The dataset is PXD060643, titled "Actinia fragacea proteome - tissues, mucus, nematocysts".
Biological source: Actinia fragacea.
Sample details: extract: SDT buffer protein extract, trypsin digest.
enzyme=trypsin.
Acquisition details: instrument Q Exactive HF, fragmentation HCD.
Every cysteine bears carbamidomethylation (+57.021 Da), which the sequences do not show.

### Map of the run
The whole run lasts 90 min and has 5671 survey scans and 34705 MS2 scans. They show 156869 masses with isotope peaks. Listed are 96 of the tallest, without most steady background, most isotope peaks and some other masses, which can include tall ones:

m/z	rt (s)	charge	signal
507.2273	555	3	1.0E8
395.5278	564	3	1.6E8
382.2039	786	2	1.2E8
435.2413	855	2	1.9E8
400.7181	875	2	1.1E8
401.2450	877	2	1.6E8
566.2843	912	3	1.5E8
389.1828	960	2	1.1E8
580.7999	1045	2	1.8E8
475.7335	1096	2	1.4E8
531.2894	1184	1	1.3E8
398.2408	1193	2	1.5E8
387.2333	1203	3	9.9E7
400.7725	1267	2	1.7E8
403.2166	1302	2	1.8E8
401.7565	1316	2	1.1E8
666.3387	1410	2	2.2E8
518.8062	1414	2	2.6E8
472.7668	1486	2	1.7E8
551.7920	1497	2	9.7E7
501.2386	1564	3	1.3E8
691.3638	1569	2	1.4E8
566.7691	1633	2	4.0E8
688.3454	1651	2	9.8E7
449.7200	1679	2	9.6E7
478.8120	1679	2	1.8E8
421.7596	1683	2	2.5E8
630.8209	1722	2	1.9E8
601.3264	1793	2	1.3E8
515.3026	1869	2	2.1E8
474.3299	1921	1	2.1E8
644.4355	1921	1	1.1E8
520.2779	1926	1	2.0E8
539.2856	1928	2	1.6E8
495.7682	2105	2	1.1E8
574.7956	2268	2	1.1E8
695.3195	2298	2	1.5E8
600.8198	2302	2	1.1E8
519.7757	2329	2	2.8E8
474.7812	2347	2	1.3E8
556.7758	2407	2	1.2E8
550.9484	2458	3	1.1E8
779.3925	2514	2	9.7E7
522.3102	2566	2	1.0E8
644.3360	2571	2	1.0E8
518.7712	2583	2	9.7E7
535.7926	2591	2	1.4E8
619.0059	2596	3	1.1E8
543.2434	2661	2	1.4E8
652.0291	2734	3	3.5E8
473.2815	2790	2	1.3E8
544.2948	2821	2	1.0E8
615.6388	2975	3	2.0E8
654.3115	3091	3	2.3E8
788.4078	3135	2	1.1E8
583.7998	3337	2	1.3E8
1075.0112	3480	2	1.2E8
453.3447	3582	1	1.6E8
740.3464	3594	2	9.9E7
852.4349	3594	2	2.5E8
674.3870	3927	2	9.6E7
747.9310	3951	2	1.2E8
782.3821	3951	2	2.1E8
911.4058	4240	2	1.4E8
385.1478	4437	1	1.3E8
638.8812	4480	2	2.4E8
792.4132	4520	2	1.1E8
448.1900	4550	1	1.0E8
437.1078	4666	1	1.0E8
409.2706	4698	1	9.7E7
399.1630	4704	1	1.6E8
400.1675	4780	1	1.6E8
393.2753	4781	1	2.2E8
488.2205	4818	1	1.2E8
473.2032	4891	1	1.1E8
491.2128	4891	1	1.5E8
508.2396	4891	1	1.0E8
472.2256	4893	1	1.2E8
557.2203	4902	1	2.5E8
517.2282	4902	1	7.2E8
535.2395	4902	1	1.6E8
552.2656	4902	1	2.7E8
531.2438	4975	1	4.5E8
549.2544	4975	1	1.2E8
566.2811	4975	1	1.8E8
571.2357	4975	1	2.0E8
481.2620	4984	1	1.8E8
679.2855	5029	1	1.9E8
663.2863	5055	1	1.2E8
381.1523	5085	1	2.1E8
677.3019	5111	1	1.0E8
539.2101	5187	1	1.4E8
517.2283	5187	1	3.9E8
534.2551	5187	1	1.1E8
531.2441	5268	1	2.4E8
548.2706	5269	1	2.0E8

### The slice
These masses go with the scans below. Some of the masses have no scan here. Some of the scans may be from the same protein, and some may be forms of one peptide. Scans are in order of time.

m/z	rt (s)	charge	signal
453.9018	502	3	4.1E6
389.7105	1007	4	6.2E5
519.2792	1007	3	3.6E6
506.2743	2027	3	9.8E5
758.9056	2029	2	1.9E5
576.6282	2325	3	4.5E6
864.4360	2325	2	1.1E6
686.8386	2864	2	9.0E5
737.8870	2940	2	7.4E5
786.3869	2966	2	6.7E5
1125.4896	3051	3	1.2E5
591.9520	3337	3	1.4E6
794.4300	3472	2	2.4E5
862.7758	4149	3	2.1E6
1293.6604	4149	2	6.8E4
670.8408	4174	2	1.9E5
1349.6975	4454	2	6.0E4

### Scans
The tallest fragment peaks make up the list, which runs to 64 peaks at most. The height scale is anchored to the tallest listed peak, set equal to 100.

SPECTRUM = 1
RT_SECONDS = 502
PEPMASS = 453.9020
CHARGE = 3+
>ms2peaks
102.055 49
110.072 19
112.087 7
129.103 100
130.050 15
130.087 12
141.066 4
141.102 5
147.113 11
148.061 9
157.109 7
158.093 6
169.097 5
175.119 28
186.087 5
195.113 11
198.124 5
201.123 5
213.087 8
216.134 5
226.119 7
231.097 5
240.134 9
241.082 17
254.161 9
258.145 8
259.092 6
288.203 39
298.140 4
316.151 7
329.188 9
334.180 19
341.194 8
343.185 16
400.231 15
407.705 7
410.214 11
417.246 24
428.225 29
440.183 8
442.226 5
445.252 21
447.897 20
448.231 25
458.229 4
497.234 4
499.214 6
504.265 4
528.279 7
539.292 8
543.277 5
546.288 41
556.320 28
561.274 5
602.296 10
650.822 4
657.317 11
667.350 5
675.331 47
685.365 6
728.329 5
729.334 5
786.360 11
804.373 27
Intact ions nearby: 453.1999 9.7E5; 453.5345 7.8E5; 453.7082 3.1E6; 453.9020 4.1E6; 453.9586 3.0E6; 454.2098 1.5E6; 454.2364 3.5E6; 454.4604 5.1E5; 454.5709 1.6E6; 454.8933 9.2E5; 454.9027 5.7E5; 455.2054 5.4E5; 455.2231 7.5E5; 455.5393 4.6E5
ID: RPSSKEEEELR
Probability correct: 0.99
Protein: Filamin-A-like (LOC116305872, A0A6P8IWE9, Actinia tenebrosa)
Matched peaks: y1 at 175.12 | y2 at 288.20 | y3 at 417.25 | y4 at 546.29 | y5 at 675.33 | y6 at 804.37 | y10++ at 602.30 | b2 at 254.16 | b3 at 341.19 | b4 at 428.23 | b5 at 556.32 | b6 at 685.37 | b6++ at 343.19 | b7++ at 407.71 | y1-H2O at 157.11 | y1-NH3 at 158.09 | y4-H2O at 528.28 | y5-H2O at 657.32 | y6-H2O at 786.36 | y7-NH3++ at 458.23 | b4-H2O at 410.21 | b5-NH3 at 539.29 | b6-H2O at 667.35 | b6-H2O++ at 334.18 | a4 at 400.23 | precursor-H2O+++ at 447.90 | internal-SK-H2O at 198.12 | internal-SK at 216.13 | internal-EE-CO at 231.10 | internal-KE-H2O at 240.13 | internal-EE-H2O at 241.08 | internal-KE at 258.15 | internal-EE at 259.09 | imm E at 102.06 | imm R-NH3 at 112.09 | precursor-H2O+++ isotope at 448.23

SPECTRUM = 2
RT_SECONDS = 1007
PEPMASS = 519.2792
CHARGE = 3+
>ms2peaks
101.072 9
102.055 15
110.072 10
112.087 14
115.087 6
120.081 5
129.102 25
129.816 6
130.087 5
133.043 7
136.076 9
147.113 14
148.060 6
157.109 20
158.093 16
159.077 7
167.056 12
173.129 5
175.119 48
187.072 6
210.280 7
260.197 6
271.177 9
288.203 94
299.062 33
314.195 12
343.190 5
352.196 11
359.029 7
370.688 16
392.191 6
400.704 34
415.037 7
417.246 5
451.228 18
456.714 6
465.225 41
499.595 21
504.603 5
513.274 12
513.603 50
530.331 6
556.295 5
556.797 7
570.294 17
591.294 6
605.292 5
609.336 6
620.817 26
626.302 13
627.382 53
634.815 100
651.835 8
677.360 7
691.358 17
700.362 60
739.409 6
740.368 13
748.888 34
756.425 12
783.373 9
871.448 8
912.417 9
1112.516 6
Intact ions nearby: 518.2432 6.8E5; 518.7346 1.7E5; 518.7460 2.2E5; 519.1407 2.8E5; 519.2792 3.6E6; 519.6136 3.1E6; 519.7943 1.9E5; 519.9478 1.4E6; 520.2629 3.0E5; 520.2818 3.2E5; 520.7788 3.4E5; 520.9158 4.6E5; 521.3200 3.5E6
ID: RPSSTRDEPLELR
Probability correct: 0.99
Protein: Filamin-A-like (LOC116305872, A0A6P8IWE9, Actinia tenebrosa)
Matched peaks: y1 at 175.12 | y2 at 288.20 | y3 at 417.25 | y4 at 530.33 | y5 at 627.38 | y5++ at 314.20 | y6 at 756.43 | y7 at 871.45 | y11++ at 651.84 | y12++ at 700.36 | b6++ at 343.19 | b7++ at 400.70 | b8++ at 465.23 | b10++ at 570.29 | b11++ at 634.82 | b12++ at 691.36 | y1-H2O at 157.11 | y1-NH3 at 158.09 | y2-NH3 at 271.18 | y9-NH3++ at 556.30 | b7-NH3 at 783.37 | b7-NH3++ at 392.19 | b8-NH3 at 912.42 | b8-NH3++ at 456.71 | b11-NH3++ at 626.30 | precursor-H2O+++ at 513.27 | precursor-NH3+++ at 513.60 | imm E at 102.06 | imm R-NH3 at 112.09 | y9-NH3++ isotope at 556.80

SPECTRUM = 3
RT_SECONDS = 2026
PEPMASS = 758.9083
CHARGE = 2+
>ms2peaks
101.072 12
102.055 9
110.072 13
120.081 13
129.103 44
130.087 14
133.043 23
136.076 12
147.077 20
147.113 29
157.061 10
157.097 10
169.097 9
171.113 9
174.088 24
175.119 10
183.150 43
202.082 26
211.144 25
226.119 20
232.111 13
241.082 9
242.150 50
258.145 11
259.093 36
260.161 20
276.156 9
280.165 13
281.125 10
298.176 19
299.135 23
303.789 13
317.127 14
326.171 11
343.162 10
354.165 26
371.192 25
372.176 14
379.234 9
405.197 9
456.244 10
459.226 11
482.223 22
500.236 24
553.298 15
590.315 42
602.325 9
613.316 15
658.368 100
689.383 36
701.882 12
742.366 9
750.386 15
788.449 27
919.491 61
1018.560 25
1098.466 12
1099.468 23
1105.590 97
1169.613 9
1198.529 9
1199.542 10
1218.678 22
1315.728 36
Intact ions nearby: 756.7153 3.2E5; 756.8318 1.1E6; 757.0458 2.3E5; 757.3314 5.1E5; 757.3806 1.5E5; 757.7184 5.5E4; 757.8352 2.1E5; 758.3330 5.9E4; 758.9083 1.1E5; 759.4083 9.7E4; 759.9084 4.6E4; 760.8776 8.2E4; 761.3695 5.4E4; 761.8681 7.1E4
ID: NSPISVMVVGKEEK
Probability correct: 0.99
Protein: Filamin-A-like (LOC116305872, A0A6P8IWE9, Actinia tenebrosa)
Matched peaks: y1 at 147.11 | y2 at 276.16 | y3 at 405.20 | y5 at 590.32 | y6 at 689.38 | y7 at 788.45 | y8 at 919.49 | y9 at 1018.56 | y10 at 1105.59 | y10++ at 553.30 | y11 at 1218.68 | y12 at 1315.73 | y12++ at 658.37 | y13++ at 701.88 | b2 at 202.08 | b3 at 299.14 | y1-H2O at 129.10 | y1-NH3 at 130.09 | y2-H2O at 258.15 | b3-H2O at 281.13 | b5-NH3 at 482.22 | a2 at 174.09 | precursor-NH3++ at 750.39 | internal-VG at 157.10 | internal-PI-CO at 183.15 | internal-PI at 211.14 | internal-EE-H2O at 241.08 | internal-EE at 259.09 | internal-SPI-H2O at 280.17 | internal-SPI at 298.18 | imm E at 102.06

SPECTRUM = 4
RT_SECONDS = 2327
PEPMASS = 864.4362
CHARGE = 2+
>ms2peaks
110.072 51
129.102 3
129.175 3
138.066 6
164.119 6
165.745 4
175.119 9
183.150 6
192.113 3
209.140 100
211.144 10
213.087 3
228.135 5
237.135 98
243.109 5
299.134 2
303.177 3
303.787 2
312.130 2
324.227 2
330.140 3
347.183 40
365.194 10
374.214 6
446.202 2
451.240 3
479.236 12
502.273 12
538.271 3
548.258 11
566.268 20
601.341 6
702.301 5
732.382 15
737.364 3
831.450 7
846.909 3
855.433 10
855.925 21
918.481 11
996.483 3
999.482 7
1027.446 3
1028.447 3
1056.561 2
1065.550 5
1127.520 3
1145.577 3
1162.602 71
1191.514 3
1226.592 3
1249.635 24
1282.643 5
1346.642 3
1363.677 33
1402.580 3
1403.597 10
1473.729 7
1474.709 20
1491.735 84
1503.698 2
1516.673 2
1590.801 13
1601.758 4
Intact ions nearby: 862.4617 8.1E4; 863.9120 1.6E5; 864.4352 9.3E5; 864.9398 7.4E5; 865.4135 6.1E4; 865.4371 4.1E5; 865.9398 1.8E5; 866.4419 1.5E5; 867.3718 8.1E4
ID: HVQNSPFSVMVQAQR
Probability correct: 0.99
Protein: Filamin-A-like (LOC116305872, A0A6P8IWE9, Actinia tenebrosa)
Matched peaks: y1 at 175.12 | y2 at 303.18 | y3 at 374.21 | y4 at 502.27 | y5 at 601.34 | y6 at 732.38 | y7 at 831.45 | y8 at 918.48 | y9 at 1065.55 | y10 at 1162.60 | y11 at 1249.64 | y12 at 1363.68 | y13 at 1491.74 | y14 at 1590.80 | b2 at 237.14 | b3 at 365.19 | b4 at 479.24 | b5 at 566.27 | b9 at 996.48 | b10 at 1127.52 | b11 at 1226.59 | y10-NH3 at 1145.58 | y12-NH3 at 1346.64 | y13-H2O at 1473.73 | y13-NH3 at 1474.71 | y13-H2O++ at 737.36 | b3-H2O at 347.18 | b5-H2O at 548.26 | a2 at 209.14 | a4 at 451.24 | a5 at 538.27 | precursor-H2O++ at 855.43 | precursor-NH3++ at 855.93 | internal-VQ at 228.14 | internal-QN at 243.11 | internal-NSP at 299.13 | internal-QNS-H2O at 312.13 | internal-QNS at 330.14 | internal-NSPF at 446.20 | imm H at 110.07

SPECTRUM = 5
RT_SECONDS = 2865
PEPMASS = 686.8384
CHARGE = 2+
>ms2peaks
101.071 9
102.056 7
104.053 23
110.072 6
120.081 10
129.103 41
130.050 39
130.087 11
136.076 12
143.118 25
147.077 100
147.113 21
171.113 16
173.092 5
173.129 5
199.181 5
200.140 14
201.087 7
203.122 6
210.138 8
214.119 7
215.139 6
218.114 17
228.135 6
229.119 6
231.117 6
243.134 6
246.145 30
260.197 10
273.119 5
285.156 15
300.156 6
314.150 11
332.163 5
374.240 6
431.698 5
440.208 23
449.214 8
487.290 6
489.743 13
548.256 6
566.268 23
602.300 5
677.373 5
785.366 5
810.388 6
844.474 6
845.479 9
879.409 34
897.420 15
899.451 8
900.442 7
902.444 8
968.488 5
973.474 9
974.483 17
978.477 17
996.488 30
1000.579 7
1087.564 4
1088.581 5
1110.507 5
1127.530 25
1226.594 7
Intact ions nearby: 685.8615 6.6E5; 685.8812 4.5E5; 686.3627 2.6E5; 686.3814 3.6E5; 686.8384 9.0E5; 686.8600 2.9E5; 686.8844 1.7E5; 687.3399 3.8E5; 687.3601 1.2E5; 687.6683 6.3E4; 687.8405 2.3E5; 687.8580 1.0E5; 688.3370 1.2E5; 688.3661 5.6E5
Compared with scan 4, the neutral mass is about 355.20 Da lighter. Shared peaks include that scan's b5, b9, b10 and b11. Shifted by that mass: scan 4's y4 to 147.08 (y1 here), y5 to 246.15 (y2 here).
ID: HVQNSPFSVMVQ
Probability correct: 0.99
Protein: Filamin-A-like (LOC116305872, A0A6P8IWE9, Actinia tenebrosa)
Matched peaks: y1 at 147.08 | y2 at 246.15 | b5 at 566.27 | b6++ at 332.16 | b7 at 810.39 | b8 at 897.42 | b8++ at 449.21 | b9 at 996.49 | b10 at 1127.53 | b11 at 1226.59 | y1-NH3 at 130.05 | y2-H2O at 228.14 | y2-NH3 at 229.12 | b5-H2O at 548.26 | b8-H2O at 879.41 | b8-H2O++ at 440.21 | b9-H2O at 978.48 | b9-H2O++ at 489.74 | b10-NH3 at 1110.51 | a9 at 968.49 | internal-VM-CO at 203.12 | internal-VM at 231.12 | imm Q at 101.07 | imm M at 104.05 | imm H at 110.07 | imm F at 120.08

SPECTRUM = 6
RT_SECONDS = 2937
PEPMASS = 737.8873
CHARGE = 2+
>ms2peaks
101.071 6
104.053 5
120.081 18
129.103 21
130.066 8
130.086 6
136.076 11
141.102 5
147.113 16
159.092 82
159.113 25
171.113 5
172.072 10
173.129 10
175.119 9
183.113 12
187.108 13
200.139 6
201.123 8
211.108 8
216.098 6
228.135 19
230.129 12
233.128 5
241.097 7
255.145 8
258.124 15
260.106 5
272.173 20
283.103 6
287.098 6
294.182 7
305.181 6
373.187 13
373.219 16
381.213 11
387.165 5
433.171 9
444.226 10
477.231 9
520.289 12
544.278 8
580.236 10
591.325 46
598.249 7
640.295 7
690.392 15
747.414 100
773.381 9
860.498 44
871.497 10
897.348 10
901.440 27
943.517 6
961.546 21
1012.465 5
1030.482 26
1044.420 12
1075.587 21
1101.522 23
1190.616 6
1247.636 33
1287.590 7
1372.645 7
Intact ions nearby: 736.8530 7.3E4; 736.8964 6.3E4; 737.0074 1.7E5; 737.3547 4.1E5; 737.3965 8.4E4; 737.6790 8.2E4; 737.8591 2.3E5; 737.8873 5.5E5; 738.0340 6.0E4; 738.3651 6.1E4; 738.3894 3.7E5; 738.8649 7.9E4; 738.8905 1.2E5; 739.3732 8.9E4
ID: LNGDNTLGVAFTPR
Probability correct: 0.99
Protein: Filamin-A-like (LOC116305872, A0A6P8IWE9, Actinia tenebrosa)
Matched peaks: y1 at 175.12 | y2 at 272.17 | y3 at 373.22 | y4 at 520.29 | y5 at 591.33 | y6 at 690.39 | y7 at 747.41 | y8 at 860.50 | y9 at 961.55 | y10 at 1075.59 | y11 at 1190.62 | y12 at 1247.64 | b2 at 228.14 | y2-NH3 at 255.15 | b2-NH3 at 211.11 | b6-NH3 at 598.25 | a2 at 200.14 | internal-LG at 171.11 | internal-NG at 172.07 | internal-NT at 216.10 | internal-NGD at 287.10 | imm F at 120.08

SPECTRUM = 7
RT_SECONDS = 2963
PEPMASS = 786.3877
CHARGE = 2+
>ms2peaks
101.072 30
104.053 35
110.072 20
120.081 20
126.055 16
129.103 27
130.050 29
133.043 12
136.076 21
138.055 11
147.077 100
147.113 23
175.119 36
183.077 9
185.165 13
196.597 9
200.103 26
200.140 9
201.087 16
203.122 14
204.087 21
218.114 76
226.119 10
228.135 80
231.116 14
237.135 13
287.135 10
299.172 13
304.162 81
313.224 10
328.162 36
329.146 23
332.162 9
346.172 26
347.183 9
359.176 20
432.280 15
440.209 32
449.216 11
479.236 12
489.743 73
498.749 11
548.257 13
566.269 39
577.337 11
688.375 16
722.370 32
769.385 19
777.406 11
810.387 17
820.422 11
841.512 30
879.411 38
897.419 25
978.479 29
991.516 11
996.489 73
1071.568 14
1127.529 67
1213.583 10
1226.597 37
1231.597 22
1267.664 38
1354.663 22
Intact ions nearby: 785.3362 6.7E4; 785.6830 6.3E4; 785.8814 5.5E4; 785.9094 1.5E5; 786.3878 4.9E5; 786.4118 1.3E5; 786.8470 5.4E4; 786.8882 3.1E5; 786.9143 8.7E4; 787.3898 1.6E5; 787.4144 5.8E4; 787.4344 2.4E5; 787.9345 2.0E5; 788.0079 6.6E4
Relative to scan 4, the neutral mass is about 156.10 Da lighter. Recurring here: scan 4's b2, b4, b5, b9, b10 and b11. Moved by the same mass: that scan's y2 to 147.08 (y1 here), y3 to 218.11 (y2 here), y4 to 346.17 (y3 here).
ID: HVQNSPFSVMVQAQ
Probability correct: 0.99
Protein: Filamin-A-like (LOC116305872, A0A6P8IWE9, Actinia tenebrosa)
Matched peaks: y1 at 147.08 | y2 at 218.11 | y3 at 346.17 | b2 at 237.14 | b4 at 479.24 | b5 at 566.27 | b7 at 810.39 | b8 at 897.42 | b8++ at 449.22 | b9 at 996.49 | b9++ at 498.75 | b10 at 1127.53 | b11 at 1226.60 | b12 at 1354.66 | y1-NH3 at 130.05 | y2-H2O at 200.10 | y2-NH3 at 201.09 | y3-H2O at 328.16 | y3-NH3 at 329.15 | b3-H2O at 347.18 | b5-H2O at 548.26 | b8-H2O at 879.41 | b8-H2O++ at 440.21 | b9-H2O at 978.48 | b9-H2O++ at 489.74 | internal-VQ-CO at 200.14 | internal-VM-CO at 203.12 | internal-VQ at 228.14 | internal-VM at 231.12 | internal-VQA at 299.17 | internal-SPF at 332.16 | internal-MVQ at 359.18 | imm Q at 101.07 | imm M at 104.05 | imm H at 110.07 | imm F at 120.08

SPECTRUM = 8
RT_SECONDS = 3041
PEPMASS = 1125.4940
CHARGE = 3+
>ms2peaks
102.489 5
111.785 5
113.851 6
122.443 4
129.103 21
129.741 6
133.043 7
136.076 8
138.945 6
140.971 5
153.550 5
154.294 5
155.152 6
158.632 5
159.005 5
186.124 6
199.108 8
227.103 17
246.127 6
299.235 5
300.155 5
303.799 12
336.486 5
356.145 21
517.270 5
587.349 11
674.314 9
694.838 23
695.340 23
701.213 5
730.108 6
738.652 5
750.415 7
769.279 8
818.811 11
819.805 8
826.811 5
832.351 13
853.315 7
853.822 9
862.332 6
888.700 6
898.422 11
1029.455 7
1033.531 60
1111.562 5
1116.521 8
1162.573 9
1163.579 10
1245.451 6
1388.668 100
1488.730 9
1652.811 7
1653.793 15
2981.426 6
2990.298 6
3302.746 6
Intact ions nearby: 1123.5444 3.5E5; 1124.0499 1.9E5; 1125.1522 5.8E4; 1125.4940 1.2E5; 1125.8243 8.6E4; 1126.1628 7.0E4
ID: ADIKCEDN[Deamidated]GDGSCNVSYVPEEPGEYNINVK via the M+1 peak
Probability correct: 0.80
Other contenders: ADIKCEDNGDGSCN[Deamidated]VSYVPEEPGEYNINVK via the M+1 peak [0.10]
Protein: Filamin-A-like (LOC116305872, A0A6P8IWE9, Actinia tenebrosa)
Matched peaks for the first candidate: y5 at 587.35 | y6 at 750.42 | y9 at 1033.53 | y9++ at 517.27 | y10 at 1162.57 | y12 at 1388.67 | y12++ at 694.84 | b3 at 300.16 | b7 at 832.35 | b14++ at 769.28 | b15++ at 818.81 | b16++ at 862.33 | y1-H2O at 129.10 | b16-NH3++ at 853.82 | internal-PE-CO at 199.11 | internal-PE at 227.10 | internal-PEE at 356.15 | internal-PGEYNI at 674.31 | imm C(cam) at 133.04 | imm Y at 136.08 | y12++ isotope at 695.34 | y10 isotope at 1163.58

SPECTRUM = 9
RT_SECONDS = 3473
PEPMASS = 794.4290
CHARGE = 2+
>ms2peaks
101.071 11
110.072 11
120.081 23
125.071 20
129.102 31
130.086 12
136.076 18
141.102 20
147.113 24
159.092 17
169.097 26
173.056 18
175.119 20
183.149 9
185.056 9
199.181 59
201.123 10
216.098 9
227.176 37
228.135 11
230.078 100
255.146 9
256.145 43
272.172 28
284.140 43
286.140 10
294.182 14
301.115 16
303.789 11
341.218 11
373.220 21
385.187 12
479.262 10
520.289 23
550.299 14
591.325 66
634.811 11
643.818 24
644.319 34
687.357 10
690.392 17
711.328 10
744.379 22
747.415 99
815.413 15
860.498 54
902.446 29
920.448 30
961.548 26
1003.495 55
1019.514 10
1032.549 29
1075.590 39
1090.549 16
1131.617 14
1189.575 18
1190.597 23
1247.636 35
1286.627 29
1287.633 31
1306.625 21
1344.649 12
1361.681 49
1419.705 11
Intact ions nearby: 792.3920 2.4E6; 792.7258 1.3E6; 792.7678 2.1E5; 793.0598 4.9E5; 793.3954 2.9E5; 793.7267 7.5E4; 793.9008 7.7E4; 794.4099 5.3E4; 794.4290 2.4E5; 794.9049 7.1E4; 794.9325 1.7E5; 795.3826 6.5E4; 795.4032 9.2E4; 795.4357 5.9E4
Against scan 6, this peptide measures about 113.08 Da heavier. Recurring here: that scan's y4, y5, y6, y7, y8, y9, y10 and y12. Moved by the same mass: that scan's b2 to 341.22 (b3 here).
ID: LLNGDNTLGVAFTPR
Probability correct: 0.99
Protein: Filamin-A-like (LOC116305872, A0A6P8IWE9, Actinia tenebrosa)
Matched peaks: y1 at 175.12 | y2 at 272.17 | y3 at 373.22 | y4 at 520.29 | y5 at 591.33 | y6 at 690.39 | y7 at 747.42 | y8 at 860.50 | y9 at 961.55 | y10 at 1075.59 | y12 at 1247.64 | y13 at 1361.68 | b2 at 227.18 | b3 at 341.22 | y2-NH3 at 255.15 | y13-NH3 at 1344.65 | b7-NH3 at 711.33 | a2 at 199.18 | internal-GD at 173.06 | internal-NT at 216.10 | internal-LN at 228.14 | internal-DN at 230.08 | imm F at 120.08

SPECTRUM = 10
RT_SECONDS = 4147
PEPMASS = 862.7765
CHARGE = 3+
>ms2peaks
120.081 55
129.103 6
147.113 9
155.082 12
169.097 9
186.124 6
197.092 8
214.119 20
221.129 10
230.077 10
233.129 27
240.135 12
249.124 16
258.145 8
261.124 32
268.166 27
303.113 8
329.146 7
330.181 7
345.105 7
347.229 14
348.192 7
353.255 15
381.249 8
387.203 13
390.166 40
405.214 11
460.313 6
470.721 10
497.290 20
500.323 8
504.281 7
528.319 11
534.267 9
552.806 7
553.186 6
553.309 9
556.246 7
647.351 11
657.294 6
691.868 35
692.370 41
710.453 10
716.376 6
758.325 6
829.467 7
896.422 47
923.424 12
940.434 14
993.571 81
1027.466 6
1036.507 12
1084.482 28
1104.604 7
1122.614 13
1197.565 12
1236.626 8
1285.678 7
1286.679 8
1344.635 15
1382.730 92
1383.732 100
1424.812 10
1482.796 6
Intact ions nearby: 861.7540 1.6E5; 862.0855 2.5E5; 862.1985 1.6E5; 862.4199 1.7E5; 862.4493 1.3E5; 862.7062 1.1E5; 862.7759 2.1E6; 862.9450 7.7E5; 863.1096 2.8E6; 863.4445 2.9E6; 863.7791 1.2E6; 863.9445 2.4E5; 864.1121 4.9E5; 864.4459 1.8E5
ID: VNDDGSLGVTFVPYEPGEHLISIK
Probability correct: 0.90
Protein: Filamin-A-like (LOC116305872, A0A6P8IWE9, Actinia tenebrosa)
Matched peaks: y1 at 147.11 | y3 at 347.23 | y4 at 460.31 | y6 at 710.45 | y9 at 993.57 | y9++ at 497.29 | y10 at 1122.61 | y11 at 1285.68 | y12 at 1382.73 | y12++ at 691.87 | b2 at 214.12 | b3 at 329.15 | b8 at 758.33 | y1-H2O at 129.10 | y10-H2O at 1104.60 | y10-H2O++ at 552.81 | b2-NH3 at 197.09 | b10-H2O at 940.43 | a2 at 186.12 | internal-GSL-H2O at 240.14 | internal-GSL at 258.15 | internal-VTF-H2O at 330.18 | internal-NDD at 345.11 | internal-VTF at 348.19 | internal-PYE at 390.17 | internal-GVTF at 405.21 | internal-PGEHL at 534.27 | internal-PGEHLI at 647.35 | imm F at 120.08 | y10-H2O++ isotope at 553.31 | y12++ isotope at 692.37 | y11 isotope at 1286.68 | y12 isotope at 1383.73

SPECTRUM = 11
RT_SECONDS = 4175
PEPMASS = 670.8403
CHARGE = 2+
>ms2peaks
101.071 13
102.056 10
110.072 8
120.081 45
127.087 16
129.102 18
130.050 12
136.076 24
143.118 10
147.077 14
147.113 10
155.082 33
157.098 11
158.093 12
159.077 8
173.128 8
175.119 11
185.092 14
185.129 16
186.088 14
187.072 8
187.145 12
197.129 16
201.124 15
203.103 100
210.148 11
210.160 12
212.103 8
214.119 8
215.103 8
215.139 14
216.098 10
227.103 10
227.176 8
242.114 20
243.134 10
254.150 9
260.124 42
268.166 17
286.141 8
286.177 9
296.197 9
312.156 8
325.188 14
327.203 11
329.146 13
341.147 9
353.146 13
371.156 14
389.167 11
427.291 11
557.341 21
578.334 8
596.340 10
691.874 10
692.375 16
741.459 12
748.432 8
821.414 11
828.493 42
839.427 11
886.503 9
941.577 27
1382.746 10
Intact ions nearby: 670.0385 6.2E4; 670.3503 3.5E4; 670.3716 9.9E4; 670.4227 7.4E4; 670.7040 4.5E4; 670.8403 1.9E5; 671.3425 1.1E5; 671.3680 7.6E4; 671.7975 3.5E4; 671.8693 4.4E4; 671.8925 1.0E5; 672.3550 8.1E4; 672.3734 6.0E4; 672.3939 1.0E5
ID: DAGPGGLSLAIEGPS
Probability correct: 0.99
Protein: Filamin-A-like (LOC116305872, A0A6P8IWE9, Actinia tenebrosa)
Matched peaks: y2 at 203.10 | y3 at 260.12 | y4 at 389.17 | b2 at 187.07 | b4 at 341.15 | b10 at 839.43 | y2-H2O at 185.09 | y3-H2O at 242.11 | y4-H2O at 371.16 | b10-H2O at 821.41 | a2 at 159.08 | a3 at 216.10 | internal-GPG at 212.10 | internal-PGGL at 325.19 | imm E at 102.06

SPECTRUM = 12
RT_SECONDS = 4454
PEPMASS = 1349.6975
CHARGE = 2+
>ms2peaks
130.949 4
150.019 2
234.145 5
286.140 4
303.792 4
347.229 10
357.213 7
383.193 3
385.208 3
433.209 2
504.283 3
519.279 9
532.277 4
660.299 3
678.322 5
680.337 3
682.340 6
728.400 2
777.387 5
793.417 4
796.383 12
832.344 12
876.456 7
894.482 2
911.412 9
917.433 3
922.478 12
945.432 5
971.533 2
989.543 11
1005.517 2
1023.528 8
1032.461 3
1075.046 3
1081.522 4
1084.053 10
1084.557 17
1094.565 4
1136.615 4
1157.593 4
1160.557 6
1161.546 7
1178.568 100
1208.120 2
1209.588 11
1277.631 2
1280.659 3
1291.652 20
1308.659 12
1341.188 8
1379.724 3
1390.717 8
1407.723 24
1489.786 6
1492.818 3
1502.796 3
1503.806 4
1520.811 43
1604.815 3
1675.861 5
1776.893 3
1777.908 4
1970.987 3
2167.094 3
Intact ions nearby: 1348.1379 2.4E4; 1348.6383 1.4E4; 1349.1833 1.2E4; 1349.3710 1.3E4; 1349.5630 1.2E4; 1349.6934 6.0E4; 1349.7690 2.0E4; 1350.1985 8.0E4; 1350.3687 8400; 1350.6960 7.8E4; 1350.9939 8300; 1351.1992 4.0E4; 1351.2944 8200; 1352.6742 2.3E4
ID: LGDVFPVGHTADVVIPGLDNYGDLSK
Probability correct: 0.99
Protein: Filamin-A-like (LOC116305872, A0A6P8IWE9, Actinia tenebrosa)
Matched peaks: y2 at 234.15 | y3 at 347.23 | y5 at 519.28 | y6 at 682.34 | y7 at 796.38 | y8 at 911.41 | y10 at 1081.52 | y11 at 1178.57 | y12 at 1291.65 | y13 at 1390.72 | y14 at 1489.79 | y15 at 1604.82 | y16 at 1675.86 | y17 at 1776.89 | y19 at 1970.99 | y21 at 2167.09 | y21++ at 1084.05 | y22++ at 1157.59 | b3 at 286.14 | b4 at 385.21 | b5 at 532.28 | b7 at 728.40 | b9 at 922.48 | b10 at 1023.53 | b11 at 1094.57 | b12 at 1209.59 | b13 at 1308.66 | b14 at 1407.72 | b15 at 1520.81 | b18++ at 894.48 | y11-H2O at 1160.56 | y11-NH3 at 1161.55 | y21-H2O++ at 1075.05 | b10-H2O at 1005.52 | b15-H2O at 1502.80 | a4 at 357.21 | a5 at 504.28 | a13 at 1280.66 | a14 at 1379.72 | a15 at 1492.82 | precursor-NH3++ at 1341.19 | internal-PGLD at 383.19 | internal-PGLDNY at 660.30 | y21++ isotope at 1084.56 | b15-H2O isotope at 1503.81 | y17 isotope at 1777.91

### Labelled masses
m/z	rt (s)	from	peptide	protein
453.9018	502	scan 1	RPSSKEEEELR	Filamin-A-like (A0A6P8IWE9)
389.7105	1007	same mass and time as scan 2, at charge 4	RPSSTRDEPLELR	Filamin-A-like (A0A6P8IWE9)
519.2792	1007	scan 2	RPSSTRDEPLELR	Filamin-A-like (A0A6P8IWE9)
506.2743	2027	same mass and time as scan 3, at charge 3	NSPISVMVVGKEEK	Filamin-A-like (A0A6P8IWE9)
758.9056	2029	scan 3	NSPISVMVVGKEEK	Filamin-A-like (A0A6P8IWE9)
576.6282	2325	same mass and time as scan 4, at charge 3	HVQNSPFSVMVQAQR	Filamin-A-like (A0A6P8IWE9)
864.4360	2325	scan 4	HVQNSPFSVMVQAQR	Filamin-A-like (A0A6P8IWE9)
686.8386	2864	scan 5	HVQNSPFSVMVQ	Filamin-A-like (A0A6P8IWE9)
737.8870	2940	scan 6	LNGDNTLGVAFTPR	Filamin-A-like (A0A6P8IWE9)
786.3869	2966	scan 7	HVQNSPFSVMVQAQ	Filamin-A-like (A0A6P8IWE9)
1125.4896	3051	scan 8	ADIKCEDN[Deamidated]GDGSCNVSYVPEEPGEYNINVK via the M+1 peak (uncertain)	Filamin-A-like (A0A6P8IWE9)
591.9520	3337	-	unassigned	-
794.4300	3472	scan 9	LLNGDNTLGVAFTPR	Filamin-A-like (A0A6P8IWE9)
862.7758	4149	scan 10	VNDDGSLGVTFVPYEPGEHLISIK	Filamin-A-like (A0A6P8IWE9)
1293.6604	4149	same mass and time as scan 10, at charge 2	VNDDGSLGVTFVPYEPGEHLISIK	Filamin-A-like (A0A6P8IWE9)
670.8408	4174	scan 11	DAGPGGLSLAIEGPS	Filamin-A-like (A0A6P8IWE9)
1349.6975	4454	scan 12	LGDVFPVGHTADVVIPGLDNYGDLSK	Filamin-A-like (A0A6P8IWE9)

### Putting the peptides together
- Scans 1, 2, 3, 4, 5, 6, 7, 8, 9, 10, 11 and 12: 12 peptides of Filamin-A-like (LOC116305872, A0A6P8IWE9, Actinia tenebrosa). These scans cover residues 1643-1657, 1659-1688, 1744-1780, 1785-1825, 2009-2019, 2021-2035 and 2053-2066 of its 2923 residues.